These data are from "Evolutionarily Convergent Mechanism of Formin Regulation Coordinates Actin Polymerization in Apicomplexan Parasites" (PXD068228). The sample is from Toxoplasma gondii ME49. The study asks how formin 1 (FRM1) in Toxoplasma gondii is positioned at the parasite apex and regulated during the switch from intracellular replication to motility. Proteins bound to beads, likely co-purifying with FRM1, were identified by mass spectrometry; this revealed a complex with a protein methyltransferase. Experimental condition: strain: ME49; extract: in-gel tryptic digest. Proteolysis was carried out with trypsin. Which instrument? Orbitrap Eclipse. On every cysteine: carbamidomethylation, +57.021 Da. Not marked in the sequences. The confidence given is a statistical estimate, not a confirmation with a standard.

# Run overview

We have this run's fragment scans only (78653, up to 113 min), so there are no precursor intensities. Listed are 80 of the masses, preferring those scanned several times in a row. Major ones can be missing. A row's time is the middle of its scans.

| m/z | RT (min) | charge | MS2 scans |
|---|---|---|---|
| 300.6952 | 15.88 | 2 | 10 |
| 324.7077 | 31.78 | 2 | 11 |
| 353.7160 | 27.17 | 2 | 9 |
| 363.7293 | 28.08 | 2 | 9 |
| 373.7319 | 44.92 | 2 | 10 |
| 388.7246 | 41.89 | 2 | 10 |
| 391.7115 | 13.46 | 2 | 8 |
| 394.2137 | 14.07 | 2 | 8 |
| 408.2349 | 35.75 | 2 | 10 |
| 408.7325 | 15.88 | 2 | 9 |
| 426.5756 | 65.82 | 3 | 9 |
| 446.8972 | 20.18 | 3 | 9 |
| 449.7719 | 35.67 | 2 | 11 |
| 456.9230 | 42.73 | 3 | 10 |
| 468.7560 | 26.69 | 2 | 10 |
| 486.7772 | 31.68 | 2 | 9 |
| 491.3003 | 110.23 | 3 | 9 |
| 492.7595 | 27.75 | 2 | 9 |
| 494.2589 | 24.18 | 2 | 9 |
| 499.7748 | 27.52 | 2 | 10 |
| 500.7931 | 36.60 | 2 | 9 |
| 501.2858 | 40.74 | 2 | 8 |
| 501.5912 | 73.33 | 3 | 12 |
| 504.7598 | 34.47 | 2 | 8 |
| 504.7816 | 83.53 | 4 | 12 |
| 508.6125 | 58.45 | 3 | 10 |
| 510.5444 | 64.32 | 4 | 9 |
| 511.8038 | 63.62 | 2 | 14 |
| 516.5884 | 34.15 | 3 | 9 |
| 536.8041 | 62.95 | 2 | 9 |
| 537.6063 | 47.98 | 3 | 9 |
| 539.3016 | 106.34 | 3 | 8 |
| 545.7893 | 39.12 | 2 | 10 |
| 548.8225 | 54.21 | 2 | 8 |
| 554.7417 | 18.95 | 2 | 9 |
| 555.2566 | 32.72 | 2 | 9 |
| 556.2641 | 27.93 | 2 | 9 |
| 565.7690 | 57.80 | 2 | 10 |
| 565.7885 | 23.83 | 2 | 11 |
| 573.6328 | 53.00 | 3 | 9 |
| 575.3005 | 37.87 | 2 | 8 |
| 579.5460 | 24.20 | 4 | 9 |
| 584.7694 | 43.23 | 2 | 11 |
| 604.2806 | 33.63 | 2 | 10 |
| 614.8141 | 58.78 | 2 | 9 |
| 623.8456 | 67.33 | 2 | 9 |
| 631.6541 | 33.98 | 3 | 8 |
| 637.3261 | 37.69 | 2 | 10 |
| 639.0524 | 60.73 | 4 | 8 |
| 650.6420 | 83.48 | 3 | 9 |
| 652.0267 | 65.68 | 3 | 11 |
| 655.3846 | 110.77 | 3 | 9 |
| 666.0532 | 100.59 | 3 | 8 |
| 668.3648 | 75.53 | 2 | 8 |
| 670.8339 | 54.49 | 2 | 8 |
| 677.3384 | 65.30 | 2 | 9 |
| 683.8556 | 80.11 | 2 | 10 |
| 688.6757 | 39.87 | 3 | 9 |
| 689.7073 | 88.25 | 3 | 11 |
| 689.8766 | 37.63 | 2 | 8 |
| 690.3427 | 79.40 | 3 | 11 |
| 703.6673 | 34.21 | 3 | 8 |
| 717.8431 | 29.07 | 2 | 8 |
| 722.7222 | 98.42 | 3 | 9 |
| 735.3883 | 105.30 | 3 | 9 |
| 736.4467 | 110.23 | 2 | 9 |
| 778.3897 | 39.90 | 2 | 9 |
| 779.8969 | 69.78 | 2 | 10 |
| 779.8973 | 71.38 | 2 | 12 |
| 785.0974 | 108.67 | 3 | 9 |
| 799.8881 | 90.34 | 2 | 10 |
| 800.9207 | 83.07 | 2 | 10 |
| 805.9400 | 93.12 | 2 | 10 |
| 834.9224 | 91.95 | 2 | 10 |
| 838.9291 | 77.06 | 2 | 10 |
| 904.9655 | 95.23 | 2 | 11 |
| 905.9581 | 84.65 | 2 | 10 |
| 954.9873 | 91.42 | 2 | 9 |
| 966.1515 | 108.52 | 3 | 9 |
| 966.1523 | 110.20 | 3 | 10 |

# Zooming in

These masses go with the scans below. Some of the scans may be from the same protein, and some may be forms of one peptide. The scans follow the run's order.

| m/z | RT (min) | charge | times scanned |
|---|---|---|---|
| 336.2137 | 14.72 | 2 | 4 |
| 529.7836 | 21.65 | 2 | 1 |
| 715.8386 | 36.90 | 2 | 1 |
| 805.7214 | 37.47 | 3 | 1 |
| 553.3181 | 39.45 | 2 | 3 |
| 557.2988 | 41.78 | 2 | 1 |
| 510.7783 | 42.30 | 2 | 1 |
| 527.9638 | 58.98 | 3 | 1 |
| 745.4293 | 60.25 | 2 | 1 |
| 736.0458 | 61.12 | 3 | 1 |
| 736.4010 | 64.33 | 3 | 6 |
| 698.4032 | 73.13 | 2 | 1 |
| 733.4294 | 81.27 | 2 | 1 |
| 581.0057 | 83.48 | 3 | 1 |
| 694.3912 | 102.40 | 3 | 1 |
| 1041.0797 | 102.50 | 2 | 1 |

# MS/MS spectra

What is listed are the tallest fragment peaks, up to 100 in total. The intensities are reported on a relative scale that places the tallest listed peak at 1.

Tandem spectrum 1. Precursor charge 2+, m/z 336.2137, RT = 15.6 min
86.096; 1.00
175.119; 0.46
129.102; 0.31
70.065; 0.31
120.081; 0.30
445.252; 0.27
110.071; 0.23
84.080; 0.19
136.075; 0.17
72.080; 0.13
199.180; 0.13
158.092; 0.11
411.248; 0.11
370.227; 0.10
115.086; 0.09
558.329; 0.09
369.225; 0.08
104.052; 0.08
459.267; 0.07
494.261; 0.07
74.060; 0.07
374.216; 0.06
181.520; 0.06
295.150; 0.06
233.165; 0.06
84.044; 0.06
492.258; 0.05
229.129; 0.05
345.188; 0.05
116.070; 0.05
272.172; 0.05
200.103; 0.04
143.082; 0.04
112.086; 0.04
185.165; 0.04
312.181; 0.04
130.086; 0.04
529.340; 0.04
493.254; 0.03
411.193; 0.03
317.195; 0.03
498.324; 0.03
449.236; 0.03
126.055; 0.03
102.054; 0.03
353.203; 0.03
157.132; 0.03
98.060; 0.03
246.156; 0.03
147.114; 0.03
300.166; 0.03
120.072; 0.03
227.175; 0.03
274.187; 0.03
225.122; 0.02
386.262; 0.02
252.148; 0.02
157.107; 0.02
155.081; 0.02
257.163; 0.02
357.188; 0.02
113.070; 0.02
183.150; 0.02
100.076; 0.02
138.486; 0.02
Interpretation: LLAGAAR [95%]
Matched peaks: y1+ = 175.12 | y2+ = 246.16 | y3+ = 317.20 | y4+ = 374.22 | y5+ = 445.25 | y6+ = 558.33 | b2+ = 227.18 | y1-H2O+ = 157.11 | y1-NH3+ = 158.09 | y2-NH3+ = 229.13 | y3-NH3+ = 300.17 | y4-NH3+ = 357.19 | a2+ = 199.18 | internal-AGA = 200.10 | imm(L/I) = 86.10 | imm(R-NH3) = 112.09

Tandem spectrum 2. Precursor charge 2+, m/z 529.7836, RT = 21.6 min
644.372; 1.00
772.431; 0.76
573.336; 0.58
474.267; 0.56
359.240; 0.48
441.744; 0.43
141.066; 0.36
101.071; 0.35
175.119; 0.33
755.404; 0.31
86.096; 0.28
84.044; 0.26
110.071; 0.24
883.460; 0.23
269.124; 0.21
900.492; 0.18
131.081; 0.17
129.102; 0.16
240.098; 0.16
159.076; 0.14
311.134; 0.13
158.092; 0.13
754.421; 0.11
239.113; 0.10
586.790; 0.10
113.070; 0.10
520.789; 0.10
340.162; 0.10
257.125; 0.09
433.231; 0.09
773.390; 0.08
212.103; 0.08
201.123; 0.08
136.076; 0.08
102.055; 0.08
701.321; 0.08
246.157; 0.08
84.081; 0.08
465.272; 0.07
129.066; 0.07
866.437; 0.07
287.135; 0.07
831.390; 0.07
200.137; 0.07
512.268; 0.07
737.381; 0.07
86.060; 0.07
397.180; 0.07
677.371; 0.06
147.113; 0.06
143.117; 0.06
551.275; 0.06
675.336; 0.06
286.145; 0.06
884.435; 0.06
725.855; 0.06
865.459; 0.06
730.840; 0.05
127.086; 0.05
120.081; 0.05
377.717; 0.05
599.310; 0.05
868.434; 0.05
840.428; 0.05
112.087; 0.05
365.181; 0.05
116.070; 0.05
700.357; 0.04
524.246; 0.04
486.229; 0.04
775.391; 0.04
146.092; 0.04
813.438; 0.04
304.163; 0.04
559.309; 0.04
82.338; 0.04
Interpretation: GTQQAVDLAR [99%]
Matched peaks: y1+ = 175.12 | y2+ = 246.16 | y3+ = 359.24 | y4+ = 474.27 | y5+ = 573.34 | y6+ = 644.37 | y7+ = 772.43 | y8+ = 900.49 | b2+ = 159.08 | b3+ = 287.14 | b5+ = 486.23 | y1-NH3+ = 158.09 | y7-H2O+ = 754.42 | y7-NH3+ = 755.40 | y7-H2O++ = 377.72 | y8-NH3+ = 883.46 | y8-H2O++ = 441.74 | b2-H2O+ = 141.07 | b3-H2O+ = 269.12 | b4-H2O+ = 397.18 | b9-H2O+ = 866.44 | a2+ = 131.08 | internal-QQ = 257.13 | imm(Q-NH3) = 84.04 | imm(L/I) = 86.10 | imm(Q) = 101.07 | imm(R-NH3) = 112.09

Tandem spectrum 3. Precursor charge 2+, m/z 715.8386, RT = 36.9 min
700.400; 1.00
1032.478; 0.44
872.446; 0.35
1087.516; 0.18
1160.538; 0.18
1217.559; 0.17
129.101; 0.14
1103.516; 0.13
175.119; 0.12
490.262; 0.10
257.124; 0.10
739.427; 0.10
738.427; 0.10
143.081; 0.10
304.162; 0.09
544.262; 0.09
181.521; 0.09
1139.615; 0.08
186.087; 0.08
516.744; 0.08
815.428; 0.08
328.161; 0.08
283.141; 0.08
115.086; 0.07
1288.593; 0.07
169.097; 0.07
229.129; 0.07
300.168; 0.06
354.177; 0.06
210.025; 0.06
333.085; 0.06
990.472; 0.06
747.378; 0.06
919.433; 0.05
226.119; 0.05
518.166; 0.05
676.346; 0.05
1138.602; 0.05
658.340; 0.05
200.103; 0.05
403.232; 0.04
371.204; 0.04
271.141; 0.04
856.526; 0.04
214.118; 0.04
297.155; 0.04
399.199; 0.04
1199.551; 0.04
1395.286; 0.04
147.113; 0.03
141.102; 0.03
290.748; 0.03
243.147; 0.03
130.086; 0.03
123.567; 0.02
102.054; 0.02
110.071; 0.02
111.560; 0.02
Interpretation: AAAGGACGDPLSVER [99%]
Matched peaks: y1+ = 175.12 | y2+ = 304.16 | y3+ = 403.23 | y4+ = 490.26 | y6+ = 700.40 | y7+ = 815.43 | y8+ = 872.45 | y9+ = 1032.48 | y9++ = 516.74 | y10+ = 1103.52 | y11+ = 1160.54 | y12+ = 1217.56 | y13+ = 1288.59 | b2+ = 143.08 | b3+ = 214.12 | b4+ = 271.14 | b5+ = 328.16 | b6+ = 399.20 | y12-H2O+ = 1199.55 | a2+ = 115.09 | a4+ = 243.15 | a5+ = 300.17 | a6+ = 371.20 | internal-AGG = 186.09 | internal-AAG = 200.10 | internal-AAGG = 257.12 | internal-CGD = 333.09 | imm(E) = 102.05

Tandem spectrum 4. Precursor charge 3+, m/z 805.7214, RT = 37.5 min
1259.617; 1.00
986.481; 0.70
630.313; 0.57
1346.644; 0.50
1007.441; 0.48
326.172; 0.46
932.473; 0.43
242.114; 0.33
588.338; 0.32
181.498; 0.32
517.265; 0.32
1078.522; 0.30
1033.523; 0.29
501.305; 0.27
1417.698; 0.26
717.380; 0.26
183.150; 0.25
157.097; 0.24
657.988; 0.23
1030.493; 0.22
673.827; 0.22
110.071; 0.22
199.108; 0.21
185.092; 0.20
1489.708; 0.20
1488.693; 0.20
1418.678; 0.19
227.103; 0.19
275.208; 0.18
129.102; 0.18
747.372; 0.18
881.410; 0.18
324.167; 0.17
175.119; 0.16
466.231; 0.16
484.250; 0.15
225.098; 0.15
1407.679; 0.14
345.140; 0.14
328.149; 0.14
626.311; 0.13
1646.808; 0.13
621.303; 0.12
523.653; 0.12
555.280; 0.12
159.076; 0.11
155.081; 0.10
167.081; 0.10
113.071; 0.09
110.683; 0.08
Interpretation: ASTPSPLDSAAASPETSQESPEKK [99%]
Matched peaks: y2+ = 275.21 | y4+ = 501.31 | y5+ = 588.34 | y6+ = 717.38 | y8+ = 932.47 | y9+ = 1033.52 | y9++ = 517.27 | y11+ = 1259.62 | y11++ = 630.31 | y12+ = 1346.64 | y12++ = 673.83 | y13+ = 1417.70 | y16+ = 1646.81 | y17++ = 881.41 | y19++ = 986.48 | y21++ = 1078.52 | b2+ = 159.08 | y1-H2O+ = 129.10 | y11-H2O++ = 621.30 | b3-H2O+ = 242.11 | internal-PS-CO = 157.10 | internal-PS-H2O = 167.08 | internal-PS = 185.09 | internal-TP = 199.11 | internal-PE = 227.10 | internal-PLD = 326.17 | internal-PET = 328.15 | internal-SQE = 345.14 | internal-PLDSAA = 555.28

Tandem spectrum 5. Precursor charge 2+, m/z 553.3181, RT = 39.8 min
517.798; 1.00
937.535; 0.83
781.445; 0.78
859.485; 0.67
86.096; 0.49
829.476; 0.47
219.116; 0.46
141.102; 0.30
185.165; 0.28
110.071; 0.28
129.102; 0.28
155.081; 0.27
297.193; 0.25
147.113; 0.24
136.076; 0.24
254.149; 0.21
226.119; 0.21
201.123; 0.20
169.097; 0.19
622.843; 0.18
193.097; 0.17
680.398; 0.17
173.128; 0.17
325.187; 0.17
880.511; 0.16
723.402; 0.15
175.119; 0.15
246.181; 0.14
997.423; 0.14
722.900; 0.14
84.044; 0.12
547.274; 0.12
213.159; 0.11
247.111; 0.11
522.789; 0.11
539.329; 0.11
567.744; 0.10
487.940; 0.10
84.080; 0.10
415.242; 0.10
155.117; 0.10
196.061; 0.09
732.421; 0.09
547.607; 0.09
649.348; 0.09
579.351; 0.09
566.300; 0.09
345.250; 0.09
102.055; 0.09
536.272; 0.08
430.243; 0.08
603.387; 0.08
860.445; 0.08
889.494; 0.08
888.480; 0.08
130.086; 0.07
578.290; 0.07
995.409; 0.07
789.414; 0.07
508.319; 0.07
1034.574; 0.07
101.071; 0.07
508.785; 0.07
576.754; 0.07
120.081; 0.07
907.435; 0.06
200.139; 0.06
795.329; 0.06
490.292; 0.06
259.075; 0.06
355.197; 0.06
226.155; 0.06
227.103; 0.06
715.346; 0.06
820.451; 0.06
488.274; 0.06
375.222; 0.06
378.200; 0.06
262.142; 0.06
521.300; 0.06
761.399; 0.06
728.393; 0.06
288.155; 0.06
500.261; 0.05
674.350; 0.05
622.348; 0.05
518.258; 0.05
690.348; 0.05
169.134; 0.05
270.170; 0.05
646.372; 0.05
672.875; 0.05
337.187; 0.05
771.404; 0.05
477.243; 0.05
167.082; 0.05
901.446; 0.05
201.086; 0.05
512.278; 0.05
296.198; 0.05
Interpretation: APGVTTAYVVK [99%]
Matched peaks: y1+ = 147.11 | y2+ = 246.18 | y3+ = 345.25 | y5+ = 579.35 | y6+ = 680.40 | y7+ = 781.45 | y8+ = 880.51 | y9+ = 937.54 | y10++ = 517.80 | b2+ = 169.10 | b3+ = 226.12 | b4+ = 325.19 | b9+ = 860.45 | y1-H2O+ = 129.10 | y1-NH3+ = 130.09 | a2+ = 141.10 | a4+ = 297.19 | internal-PGV = 254.15 | internal-PGVT = 355.20 | imm(K-NH3) = 84.08 | imm(Y) = 136.08

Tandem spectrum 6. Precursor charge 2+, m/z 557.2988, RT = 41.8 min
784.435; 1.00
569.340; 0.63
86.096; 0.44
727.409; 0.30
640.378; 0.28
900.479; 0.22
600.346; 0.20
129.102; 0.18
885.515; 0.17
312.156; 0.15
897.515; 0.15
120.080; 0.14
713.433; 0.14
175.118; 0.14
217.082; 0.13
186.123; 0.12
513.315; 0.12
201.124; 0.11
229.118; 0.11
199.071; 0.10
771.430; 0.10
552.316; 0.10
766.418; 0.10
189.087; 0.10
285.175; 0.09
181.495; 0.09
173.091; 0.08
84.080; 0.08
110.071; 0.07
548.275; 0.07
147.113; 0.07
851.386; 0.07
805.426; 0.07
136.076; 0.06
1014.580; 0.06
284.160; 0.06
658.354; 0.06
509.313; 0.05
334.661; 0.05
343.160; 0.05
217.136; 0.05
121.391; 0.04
Interpretation: DTLGSAPPLSR [99%]
Matched peaks: y1+ = 175.12 | y5+ = 569.34 | y5++ = 285.18 | y6+ = 640.38 | y7+ = 727.41 | y8+ = 784.44 | y9+ = 897.52 | b2+ = 217.08 | y5-NH3+ = 552.32 | y8-H2O+ = 766.42 | b2-H2O+ = 199.07 | b3-H2O+ = 312.16 | a2+ = 189.09 | internal-LS = 201.12 | imm(L/I) = 86.10
Likely interfering peptide: VETALSPQLR, charge 2, m/z 557.32; its peaks: b2+ = 229.12 | y4+ = 513.32 | y5+ = 600.35 | y6+ = 713.43 | y8+ = 885.52

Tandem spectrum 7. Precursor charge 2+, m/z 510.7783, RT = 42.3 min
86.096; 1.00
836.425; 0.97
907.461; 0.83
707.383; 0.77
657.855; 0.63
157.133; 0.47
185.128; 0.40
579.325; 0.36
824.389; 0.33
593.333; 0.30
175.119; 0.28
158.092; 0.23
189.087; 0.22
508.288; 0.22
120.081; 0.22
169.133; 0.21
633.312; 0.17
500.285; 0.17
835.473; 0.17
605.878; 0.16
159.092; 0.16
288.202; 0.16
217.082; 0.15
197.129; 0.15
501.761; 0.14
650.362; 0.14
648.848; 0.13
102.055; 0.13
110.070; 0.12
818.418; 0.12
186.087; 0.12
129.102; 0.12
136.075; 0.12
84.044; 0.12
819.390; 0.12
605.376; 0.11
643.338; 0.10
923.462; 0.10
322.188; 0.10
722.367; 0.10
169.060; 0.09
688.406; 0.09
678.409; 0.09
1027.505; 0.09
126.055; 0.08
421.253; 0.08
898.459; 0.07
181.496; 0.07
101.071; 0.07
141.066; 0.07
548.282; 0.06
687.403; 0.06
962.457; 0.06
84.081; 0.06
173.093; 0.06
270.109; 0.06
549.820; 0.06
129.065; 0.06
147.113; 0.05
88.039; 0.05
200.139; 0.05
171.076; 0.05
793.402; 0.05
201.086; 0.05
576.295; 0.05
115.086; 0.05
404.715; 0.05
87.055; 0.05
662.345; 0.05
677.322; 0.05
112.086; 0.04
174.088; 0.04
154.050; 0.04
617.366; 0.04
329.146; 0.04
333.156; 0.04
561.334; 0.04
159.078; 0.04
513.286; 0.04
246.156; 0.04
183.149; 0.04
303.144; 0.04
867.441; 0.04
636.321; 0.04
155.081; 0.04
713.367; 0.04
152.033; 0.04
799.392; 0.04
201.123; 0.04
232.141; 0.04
Interpretation: IAEGAASVFR [99%]
Matched peaks: y1+ = 175.12 | y2+ = 322.19 | y3+ = 421.25 | y4+ = 508.29 | y5+ = 579.33 | y6+ = 650.36 | y7+ = 707.38 | y8+ = 836.43 | y9+ = 907.46 | b2+ = 185.13 | y1-NH3+ = 158.09 | y8-H2O+ = 818.42 | a2+ = 157.13 | internal-GA-CO = 101.07 | internal-GA = 129.07 | internal-AS-H2O = 141.07 | internal-AS = 159.08 | internal-AE-CO = 173.09 | internal-AE = 201.09 | internal-AEGA = 329.15 | imm(E-H2O) = 84.04 | imm(L/I) = 86.10 | imm(E) = 102.06 | imm(R-NH3) = 112.09 | imm(F) = 120.08

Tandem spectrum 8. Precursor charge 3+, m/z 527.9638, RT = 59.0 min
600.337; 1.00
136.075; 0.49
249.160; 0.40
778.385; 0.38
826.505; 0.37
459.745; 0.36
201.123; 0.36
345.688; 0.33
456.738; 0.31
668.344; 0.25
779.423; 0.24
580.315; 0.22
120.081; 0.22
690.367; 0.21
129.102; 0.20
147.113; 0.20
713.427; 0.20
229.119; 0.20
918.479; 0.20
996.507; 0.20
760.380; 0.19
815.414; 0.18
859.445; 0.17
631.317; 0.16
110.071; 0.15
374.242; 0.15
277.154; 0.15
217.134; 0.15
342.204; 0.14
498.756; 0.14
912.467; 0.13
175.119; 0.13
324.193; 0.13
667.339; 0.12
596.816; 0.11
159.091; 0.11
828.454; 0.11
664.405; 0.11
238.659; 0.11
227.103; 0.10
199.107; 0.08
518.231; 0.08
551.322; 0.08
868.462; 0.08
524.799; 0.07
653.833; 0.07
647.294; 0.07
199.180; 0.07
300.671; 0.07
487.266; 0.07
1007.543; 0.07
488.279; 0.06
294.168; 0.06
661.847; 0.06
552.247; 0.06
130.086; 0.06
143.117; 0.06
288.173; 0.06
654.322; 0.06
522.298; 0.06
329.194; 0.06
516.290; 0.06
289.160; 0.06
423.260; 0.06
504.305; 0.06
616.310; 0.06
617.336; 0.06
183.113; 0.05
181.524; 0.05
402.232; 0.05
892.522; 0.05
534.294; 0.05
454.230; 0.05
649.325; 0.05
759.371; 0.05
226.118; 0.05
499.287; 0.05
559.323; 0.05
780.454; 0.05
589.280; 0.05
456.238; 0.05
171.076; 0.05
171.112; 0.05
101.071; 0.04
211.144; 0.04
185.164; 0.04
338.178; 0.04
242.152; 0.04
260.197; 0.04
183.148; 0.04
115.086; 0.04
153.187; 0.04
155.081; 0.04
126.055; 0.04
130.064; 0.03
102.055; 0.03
Interpretation: HRPIADLDIQYLK [99%]
Matched peaks: y1+ = 147.11 | y2+ = 260.20 | y3+ = 423.26 | y4+ = 551.32 | y5+ = 664.41 | y6+ = 779.42 | y7+ = 892.52 | y8+ = 1007.54 | b2+ = 294.17 | b4+ = 504.31 | b5++ = 288.17 | b6+ = 690.37 | b6++ = 345.69 | b7++ = 402.23 | b8+ = 918.48 | b8++ = 459.75 | b9++ = 516.29 | b10++ = 580.32 | b11++ = 661.85 | y1-H2O+ = 129.10 | y1-NH3+ = 130.09 | y4-NH3+ = 534.29 | y5-NH3++ = 324.19 | internal-LDI = 342.20 | imm(Q) = 101.07 | imm(H) = 110.07 | imm(Y) = 136.08
Likely interfering peptide: LYNPVHVLCGTPGR, charge 3, m/z 528.28; its peaks: y1+ = 175.12 | b2+ = 277.15 | y3+ = 329.19 | y5+ = 487.27 | y6+ = 647.29 | y7+ = 760.38 | y8+ = 859.45 | y9+ = 996.51

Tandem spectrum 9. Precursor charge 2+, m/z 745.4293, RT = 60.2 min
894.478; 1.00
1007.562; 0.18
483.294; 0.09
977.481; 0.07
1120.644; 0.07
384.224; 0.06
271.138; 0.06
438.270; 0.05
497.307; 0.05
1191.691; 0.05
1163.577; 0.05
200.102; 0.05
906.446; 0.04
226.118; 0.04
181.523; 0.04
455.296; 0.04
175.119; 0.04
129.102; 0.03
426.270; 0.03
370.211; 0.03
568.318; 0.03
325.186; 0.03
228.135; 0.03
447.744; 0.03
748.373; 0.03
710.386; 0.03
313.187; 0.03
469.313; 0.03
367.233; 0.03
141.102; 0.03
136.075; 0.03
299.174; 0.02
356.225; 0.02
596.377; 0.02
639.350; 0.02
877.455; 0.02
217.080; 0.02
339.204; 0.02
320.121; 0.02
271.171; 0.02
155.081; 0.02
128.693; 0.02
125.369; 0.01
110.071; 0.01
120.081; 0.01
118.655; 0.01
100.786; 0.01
Interpretation: VAGAALLPSAAPAGPAR [99%]
Matched peaks: y1+ = 175.12 | y6+ = 568.32 | y7+ = 639.35 | y8+ = 710.39 | y10+ = 894.48 | y10++ = 447.74 | y11+ = 1007.56 | y12+ = 1120.64 | y13+ = 1191.69 | b3+ = 228.14 | b4+ = 299.17 | b5+ = 370.21 | b6+ = 483.29 | b7+ = 596.38 | y10-NH3+ = 877.46 | a6+ = 455.30 | internal-GP = 155.08 | internal-AGA = 200.10 | internal-PAG = 226.12 | internal-AGAA = 271.14 | internal-GAAL = 313.19

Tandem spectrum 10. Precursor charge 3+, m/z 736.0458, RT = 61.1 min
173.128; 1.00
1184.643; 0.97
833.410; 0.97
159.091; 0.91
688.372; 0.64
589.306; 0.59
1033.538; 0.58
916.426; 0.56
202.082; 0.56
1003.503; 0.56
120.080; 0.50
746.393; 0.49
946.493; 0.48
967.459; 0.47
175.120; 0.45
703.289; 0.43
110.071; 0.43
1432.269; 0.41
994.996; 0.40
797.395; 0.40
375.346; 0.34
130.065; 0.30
Interpretation: SLNDDAVVHAPSALQVSQQAR [90%]
Matched peaks: y1+ = 175.12 | y5+ = 589.31 | y6+ = 688.37 | y11+ = 1184.64 | y14++ = 746.39 | y18++ = 946.49 | y19++ = 1003.50 | y19-NH3++ = 995.00 | a2+ = 173.13 | imm(H) = 110.07

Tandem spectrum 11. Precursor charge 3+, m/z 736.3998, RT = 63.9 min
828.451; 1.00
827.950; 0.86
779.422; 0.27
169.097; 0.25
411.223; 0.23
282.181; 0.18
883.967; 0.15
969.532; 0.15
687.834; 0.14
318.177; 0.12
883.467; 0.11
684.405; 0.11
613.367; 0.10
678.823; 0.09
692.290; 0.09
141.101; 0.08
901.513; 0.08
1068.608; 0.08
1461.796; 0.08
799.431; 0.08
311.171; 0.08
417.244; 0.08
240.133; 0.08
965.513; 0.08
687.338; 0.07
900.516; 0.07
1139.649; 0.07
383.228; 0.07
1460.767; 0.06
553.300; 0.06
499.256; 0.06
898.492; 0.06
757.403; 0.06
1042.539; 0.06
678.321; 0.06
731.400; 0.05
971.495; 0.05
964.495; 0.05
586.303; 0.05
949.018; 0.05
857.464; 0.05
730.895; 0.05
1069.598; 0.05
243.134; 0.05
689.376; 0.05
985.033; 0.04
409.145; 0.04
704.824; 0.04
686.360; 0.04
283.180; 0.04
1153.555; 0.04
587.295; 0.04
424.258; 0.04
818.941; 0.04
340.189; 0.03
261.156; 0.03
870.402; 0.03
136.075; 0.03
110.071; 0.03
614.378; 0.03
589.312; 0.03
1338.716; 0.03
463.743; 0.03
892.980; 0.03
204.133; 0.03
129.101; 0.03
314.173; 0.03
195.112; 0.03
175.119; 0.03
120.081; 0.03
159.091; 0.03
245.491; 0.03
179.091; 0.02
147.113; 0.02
Interpretation: AAPALEPPPSHAVAVDAPVVGGGK [98%]
Matched peaks: y1+ = 147.11 | y2+ = 204.13 | y3+ = 261.16 | y4+ = 318.18 | y5+ = 417.24 | y7+ = 613.37 | y8+ = 684.41 | y9+ = 799.43 | y10+ = 898.49 | y11+ = 969.53 | y12+ = 1068.61 | y13+ = 1139.65 | y16+ = 1460.77 | y16++ = 730.90 | y17++ = 779.42 | y18++ = 827.95 | y20++ = 949.02 | b3+ = 240.13 | b4+ = 311.17 | b5+ = 424.26 | b6+ = 553.30 | y1-H2O+ = 129.10 | y18-H2O++ = 818.94 | y19-H2O++ = 883.47 | y19-NH3++ = 883.97 | internal-AP-CO = 141.10 | internal-AP = 169.10 | internal-PP = 195.11 | internal-LE = 243.13 | internal-PAL = 282.18 | internal-ALE = 314.17 | internal-LEP = 340.19 | internal-PALE = 411.22 | internal-PPPSHA = 587.30 | internal-PPSHAV = 589.31 | imm(H) = 110.07 | y16++ 13C = 731.40 | y18++ 13C = 828.45

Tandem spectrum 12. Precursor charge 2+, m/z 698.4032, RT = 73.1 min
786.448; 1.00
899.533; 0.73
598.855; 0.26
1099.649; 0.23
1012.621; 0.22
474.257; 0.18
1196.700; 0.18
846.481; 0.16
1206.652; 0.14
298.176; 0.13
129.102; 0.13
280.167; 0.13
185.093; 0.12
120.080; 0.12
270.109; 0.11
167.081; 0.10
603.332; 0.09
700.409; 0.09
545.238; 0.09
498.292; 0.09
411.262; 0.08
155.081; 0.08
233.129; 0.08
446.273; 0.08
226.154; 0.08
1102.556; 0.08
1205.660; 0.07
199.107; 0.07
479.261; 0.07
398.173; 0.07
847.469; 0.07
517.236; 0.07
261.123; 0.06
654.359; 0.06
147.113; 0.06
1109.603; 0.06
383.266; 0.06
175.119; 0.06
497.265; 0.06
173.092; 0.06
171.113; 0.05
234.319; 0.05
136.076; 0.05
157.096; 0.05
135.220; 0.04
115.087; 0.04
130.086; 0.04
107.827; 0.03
Interpretation: AGAPSLLSPGVSALR [99%]
Matched peaks: y1+ = 175.12 | y4+ = 446.27 | y8+ = 786.45 | y9+ = 899.53 | y10+ = 1012.62 | y11+ = 1099.65 | y12+ = 1196.70 | y12++ = 598.86 | b6-H2O+ = 479.26 | internal-GV-CO = 129.10 | internal-PG = 155.08 | internal-GV = 157.10 | internal-PS-H2O = 167.08 | internal-PS = 185.09 | internal-PSL-H2O = 280.17 | internal-PSL = 298.18 | internal-PSLL = 411.26 | internal-PSLLS = 498.29

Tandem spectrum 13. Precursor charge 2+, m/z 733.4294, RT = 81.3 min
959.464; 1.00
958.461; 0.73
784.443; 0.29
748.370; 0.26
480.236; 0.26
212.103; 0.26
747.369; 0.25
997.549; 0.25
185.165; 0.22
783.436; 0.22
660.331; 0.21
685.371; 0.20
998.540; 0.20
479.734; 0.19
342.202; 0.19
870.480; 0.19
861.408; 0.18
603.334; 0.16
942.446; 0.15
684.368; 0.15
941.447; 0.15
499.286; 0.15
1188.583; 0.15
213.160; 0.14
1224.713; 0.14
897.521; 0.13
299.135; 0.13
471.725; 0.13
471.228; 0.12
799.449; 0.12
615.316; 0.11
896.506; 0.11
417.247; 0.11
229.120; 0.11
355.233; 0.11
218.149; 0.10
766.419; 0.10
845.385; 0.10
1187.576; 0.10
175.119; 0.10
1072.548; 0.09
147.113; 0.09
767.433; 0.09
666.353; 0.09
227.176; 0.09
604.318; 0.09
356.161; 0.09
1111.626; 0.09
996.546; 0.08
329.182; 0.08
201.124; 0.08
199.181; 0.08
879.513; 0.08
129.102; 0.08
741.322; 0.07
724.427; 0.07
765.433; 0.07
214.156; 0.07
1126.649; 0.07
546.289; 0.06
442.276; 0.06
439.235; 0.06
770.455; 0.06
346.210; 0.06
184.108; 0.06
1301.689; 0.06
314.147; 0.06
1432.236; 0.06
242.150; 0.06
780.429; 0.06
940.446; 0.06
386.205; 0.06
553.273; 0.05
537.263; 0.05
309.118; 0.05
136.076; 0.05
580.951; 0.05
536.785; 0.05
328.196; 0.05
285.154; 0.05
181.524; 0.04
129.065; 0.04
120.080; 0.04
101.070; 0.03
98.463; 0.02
Interpretation: QLLLQALAGGTGPAR [90%]
Matched peaks: y1+ = 175.12 | y7+ = 615.32 | y9+ = 799.45 | y10+ = 870.48 | y11+ = 998.54 | y12+ = 1111.63 | y13+ = 1224.71 | b2+ = 242.15 | b3+ = 355.23 | a1+ = 101.07 | a2+ = 214.16 | precursor-H2O++ = 724.43

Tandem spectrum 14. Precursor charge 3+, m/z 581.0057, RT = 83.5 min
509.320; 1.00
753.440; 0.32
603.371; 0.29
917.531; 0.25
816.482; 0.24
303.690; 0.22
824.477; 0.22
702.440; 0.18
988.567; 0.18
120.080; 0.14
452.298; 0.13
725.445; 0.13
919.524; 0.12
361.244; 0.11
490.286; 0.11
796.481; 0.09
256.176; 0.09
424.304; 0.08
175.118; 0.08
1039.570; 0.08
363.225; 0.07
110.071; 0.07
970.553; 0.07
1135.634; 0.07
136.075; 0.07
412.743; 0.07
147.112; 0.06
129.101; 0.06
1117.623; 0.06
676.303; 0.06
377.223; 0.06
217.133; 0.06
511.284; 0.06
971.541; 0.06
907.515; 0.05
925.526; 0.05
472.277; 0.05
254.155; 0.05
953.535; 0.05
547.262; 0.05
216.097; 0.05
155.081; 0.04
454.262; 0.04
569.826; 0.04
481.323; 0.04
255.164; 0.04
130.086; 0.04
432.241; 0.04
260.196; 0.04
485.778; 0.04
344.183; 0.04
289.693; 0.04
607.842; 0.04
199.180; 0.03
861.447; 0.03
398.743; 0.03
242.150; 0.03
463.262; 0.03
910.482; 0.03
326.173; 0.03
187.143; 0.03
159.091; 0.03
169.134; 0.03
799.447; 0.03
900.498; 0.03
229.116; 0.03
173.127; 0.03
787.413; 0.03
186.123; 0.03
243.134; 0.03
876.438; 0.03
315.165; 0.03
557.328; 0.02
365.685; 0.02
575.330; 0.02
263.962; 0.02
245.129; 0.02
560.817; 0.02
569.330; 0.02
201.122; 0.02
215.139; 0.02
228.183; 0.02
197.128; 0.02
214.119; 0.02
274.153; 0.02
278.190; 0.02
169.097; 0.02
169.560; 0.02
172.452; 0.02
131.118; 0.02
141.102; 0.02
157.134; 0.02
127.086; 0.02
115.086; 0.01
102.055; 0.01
Interpretation: RVPVGPFATNVLETLK [99%]
Matched peaks: y1+ = 147.11 | y2+ = 260.20 | y3+ = 361.24 | y4+ = 490.29 | y5+ = 603.37 | y6+ = 702.44 | y7+ = 816.48 | y8+ = 917.53 | y9+ = 988.57 | y10+ = 1135.63 | b2+ = 256.18 | b4+ = 452.30 | b5+ = 509.32 | b5++ = 255.16 | b6++ = 303.69 | b7+ = 753.44 | b7++ = 377.22 | b8+ = 824.48 | b8++ = 412.74 | b9+ = 925.53 | b9++ = 463.26 | b10+ = 1039.57 | b11++ = 569.83 | y1-H2O+ = 129.10 | y1-NH3+ = 130.09 | y4-H2O+ = 472.28 | y8-NH3+ = 900.50 | y9-H2O+ = 970.55 | y9-NH3+ = 971.54 | y9-H2O++ = 485.78 | y10-H2O+ = 1117.62 | y11-H2O++ = 607.84 | b2-NH3++ = 120.08 | b9-H2O+ = 907.52 | b9-H2O++ = 454.26 | b10-H2O++ = 511.28 | b11-H2O++ = 560.82 | a2+ = 228.18 | a4+ = 424.30 | a5+ = 481.32 | a7+ = 725.45 | a8+ = 796.48 | precursor-NH3+++ = 575.33 | internal-GP-CO = 127.09 | internal-GP = 155.08 | internal-VP-CO = 169.13 | internal-NV-CO = 186.12 | internal-TL-CO = 187.14 | internal-VP = 197.13 | internal-NV = 214.12 | internal-TL = 215.14 | internal-TN = 216.10 | internal-PF-CO = 217.13 | internal-LE = 243.13 | internal-PF = 245.13 | internal-TNV = 315.17 | internal-LET-H2O = 326.17 | internal-LET = 344.18 | imm(E) = 102.06

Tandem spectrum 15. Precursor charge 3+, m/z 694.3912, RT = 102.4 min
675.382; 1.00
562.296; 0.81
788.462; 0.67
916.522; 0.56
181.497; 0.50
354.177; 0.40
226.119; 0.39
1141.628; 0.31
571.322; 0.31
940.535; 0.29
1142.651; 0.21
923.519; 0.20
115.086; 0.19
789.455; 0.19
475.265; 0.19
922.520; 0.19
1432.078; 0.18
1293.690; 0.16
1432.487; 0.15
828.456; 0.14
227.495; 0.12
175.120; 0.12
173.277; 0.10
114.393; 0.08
Interpretation: GGVGPQFALLPQQLLSAQTR [90%]
Matched peaks: y1+ = 175.12 | y4+ = 475.27 | y5+ = 562.30 | y6+ = 675.38 | y7+ = 788.46 | y8+ = 916.52 | y10+ = 1141.63 | y10++ = 571.32 | b10+ = 940.54 | b13+ = 1293.69 | b10-H2O+ = 922.52 | internal-PQ = 226.12 | internal-PQQ = 354.18 | b10-H2O+ 13C = 923.52

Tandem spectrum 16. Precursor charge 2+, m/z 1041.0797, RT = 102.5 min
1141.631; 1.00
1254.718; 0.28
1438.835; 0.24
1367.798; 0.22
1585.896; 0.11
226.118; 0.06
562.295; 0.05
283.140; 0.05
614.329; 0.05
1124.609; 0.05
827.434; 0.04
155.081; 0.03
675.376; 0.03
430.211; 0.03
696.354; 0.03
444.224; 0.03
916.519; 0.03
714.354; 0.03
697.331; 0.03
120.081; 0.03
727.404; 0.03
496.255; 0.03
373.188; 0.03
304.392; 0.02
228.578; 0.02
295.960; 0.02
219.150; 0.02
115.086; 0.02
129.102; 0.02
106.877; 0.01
The same neutral mass as scan 15, at another charge and at about the same time. The peaks in common include scan 15's y5+, y6+, y8+ and y10+.
Interpretation: GGVGPQFALLPQQLLSAQTR [90%]
Matched peaks: y5+ = 562.30 | y6+ = 675.38 | y8+ = 916.52 | y10+ = 1141.63 | y11+ = 1254.72 | y12+ = 1367.80 | y13+ = 1438.84 | y14+ = 1585.90 | b6+ = 496.26 | b8+ = 714.35 | b9+ = 827.43 | y10-NH3+ = 1124.61 | b8-H2O+ = 696.35 | b8-NH3+ = 697.33 | internal-GP = 155.08 | internal-PQ = 226.12 | internal-GPQ = 283.14 | internal-PQF = 373.19 | internal-GPQF = 430.21 | internal-PQFA = 444.22 | imm(F) = 120.08

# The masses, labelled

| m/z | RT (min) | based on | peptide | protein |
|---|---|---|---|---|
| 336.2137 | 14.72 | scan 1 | LLAGAAR | PHD-finger domain-containing protein (S8EZZ6) |
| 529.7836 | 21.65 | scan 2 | GTQQAVDLAR | PHD-finger domain-containing protein (S8EZZ6) |
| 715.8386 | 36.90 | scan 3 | AAAGGACGDPLSVER | PHD-finger domain-containing protein (S8EZZ6) |
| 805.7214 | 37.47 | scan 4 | ASTPSPLDSAAASPETSQESPEKK | PHD-finger domain-containing protein (S8EZZ6) |
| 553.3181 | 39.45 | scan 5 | APGVTTAYVVK | Btz domain-containing protein (A0A125YWR7) |
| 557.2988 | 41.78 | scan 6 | DTLGSAPPLSR | PHD-finger domain-containing protein (S8EZZ6) |
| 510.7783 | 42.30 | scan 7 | IAEGAASVFR | Transmembrane protein (S8GUJ4) |
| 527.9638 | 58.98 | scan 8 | HRPIADLDIQYLK | Transmembrane protein (S8GUJ4) |
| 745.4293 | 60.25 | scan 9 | VAGAALLPSAAPAGPAR | PHD-finger domain-containing protein (S8EZZ6) |
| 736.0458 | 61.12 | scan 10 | SLNDDAVVHAPSALQVSQQAR | Transmembrane protein (S8GUJ4) |
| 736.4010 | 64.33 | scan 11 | AAPALEPPPSHAVAVDAPVVGGGK | Uncharacterized protein (S8GDA9) |
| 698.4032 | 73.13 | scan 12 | AGAPSLLSPGVSALR | PHD-finger domain-containing protein (S8EZZ6) |
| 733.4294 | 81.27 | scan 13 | QLLLQALAGGTGPAR | PHD-finger domain-containing protein (S8EZZ6) |
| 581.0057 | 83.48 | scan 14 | RVPVGPFATNVLETLK | PHD-finger domain-containing protein (S8EZZ6) |
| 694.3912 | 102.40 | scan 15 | GGVGPQFALLPQQLLSAQTR | PHD-finger domain-containing protein (S8EZZ6) |
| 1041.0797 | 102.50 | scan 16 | GGVGPQFALLPQQLLSAQTR | PHD-finger domain-containing protein (S8EZZ6) |

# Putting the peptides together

- Scans 1, 2, 3, 4, 6, 9, 12, 13, 14, 15 and 16: 10 peptides of PHD-finger domain-containing protein (TGME49_234900, S8EZZ6). These scans cover residues 214-230, 601-615, 771-794, 1136-1146, 1175-1189, 1241-1255, 1405-1434, 1664-1679 and 2014-2020 of its 4669 residues.
- Scans 7, 8 and 10: 3 peptides of Transmembrane protein (TGME49_321690, S8GUJ4). These scans cover residues 327-336, 390-402 and 717-737 of its 928 residues.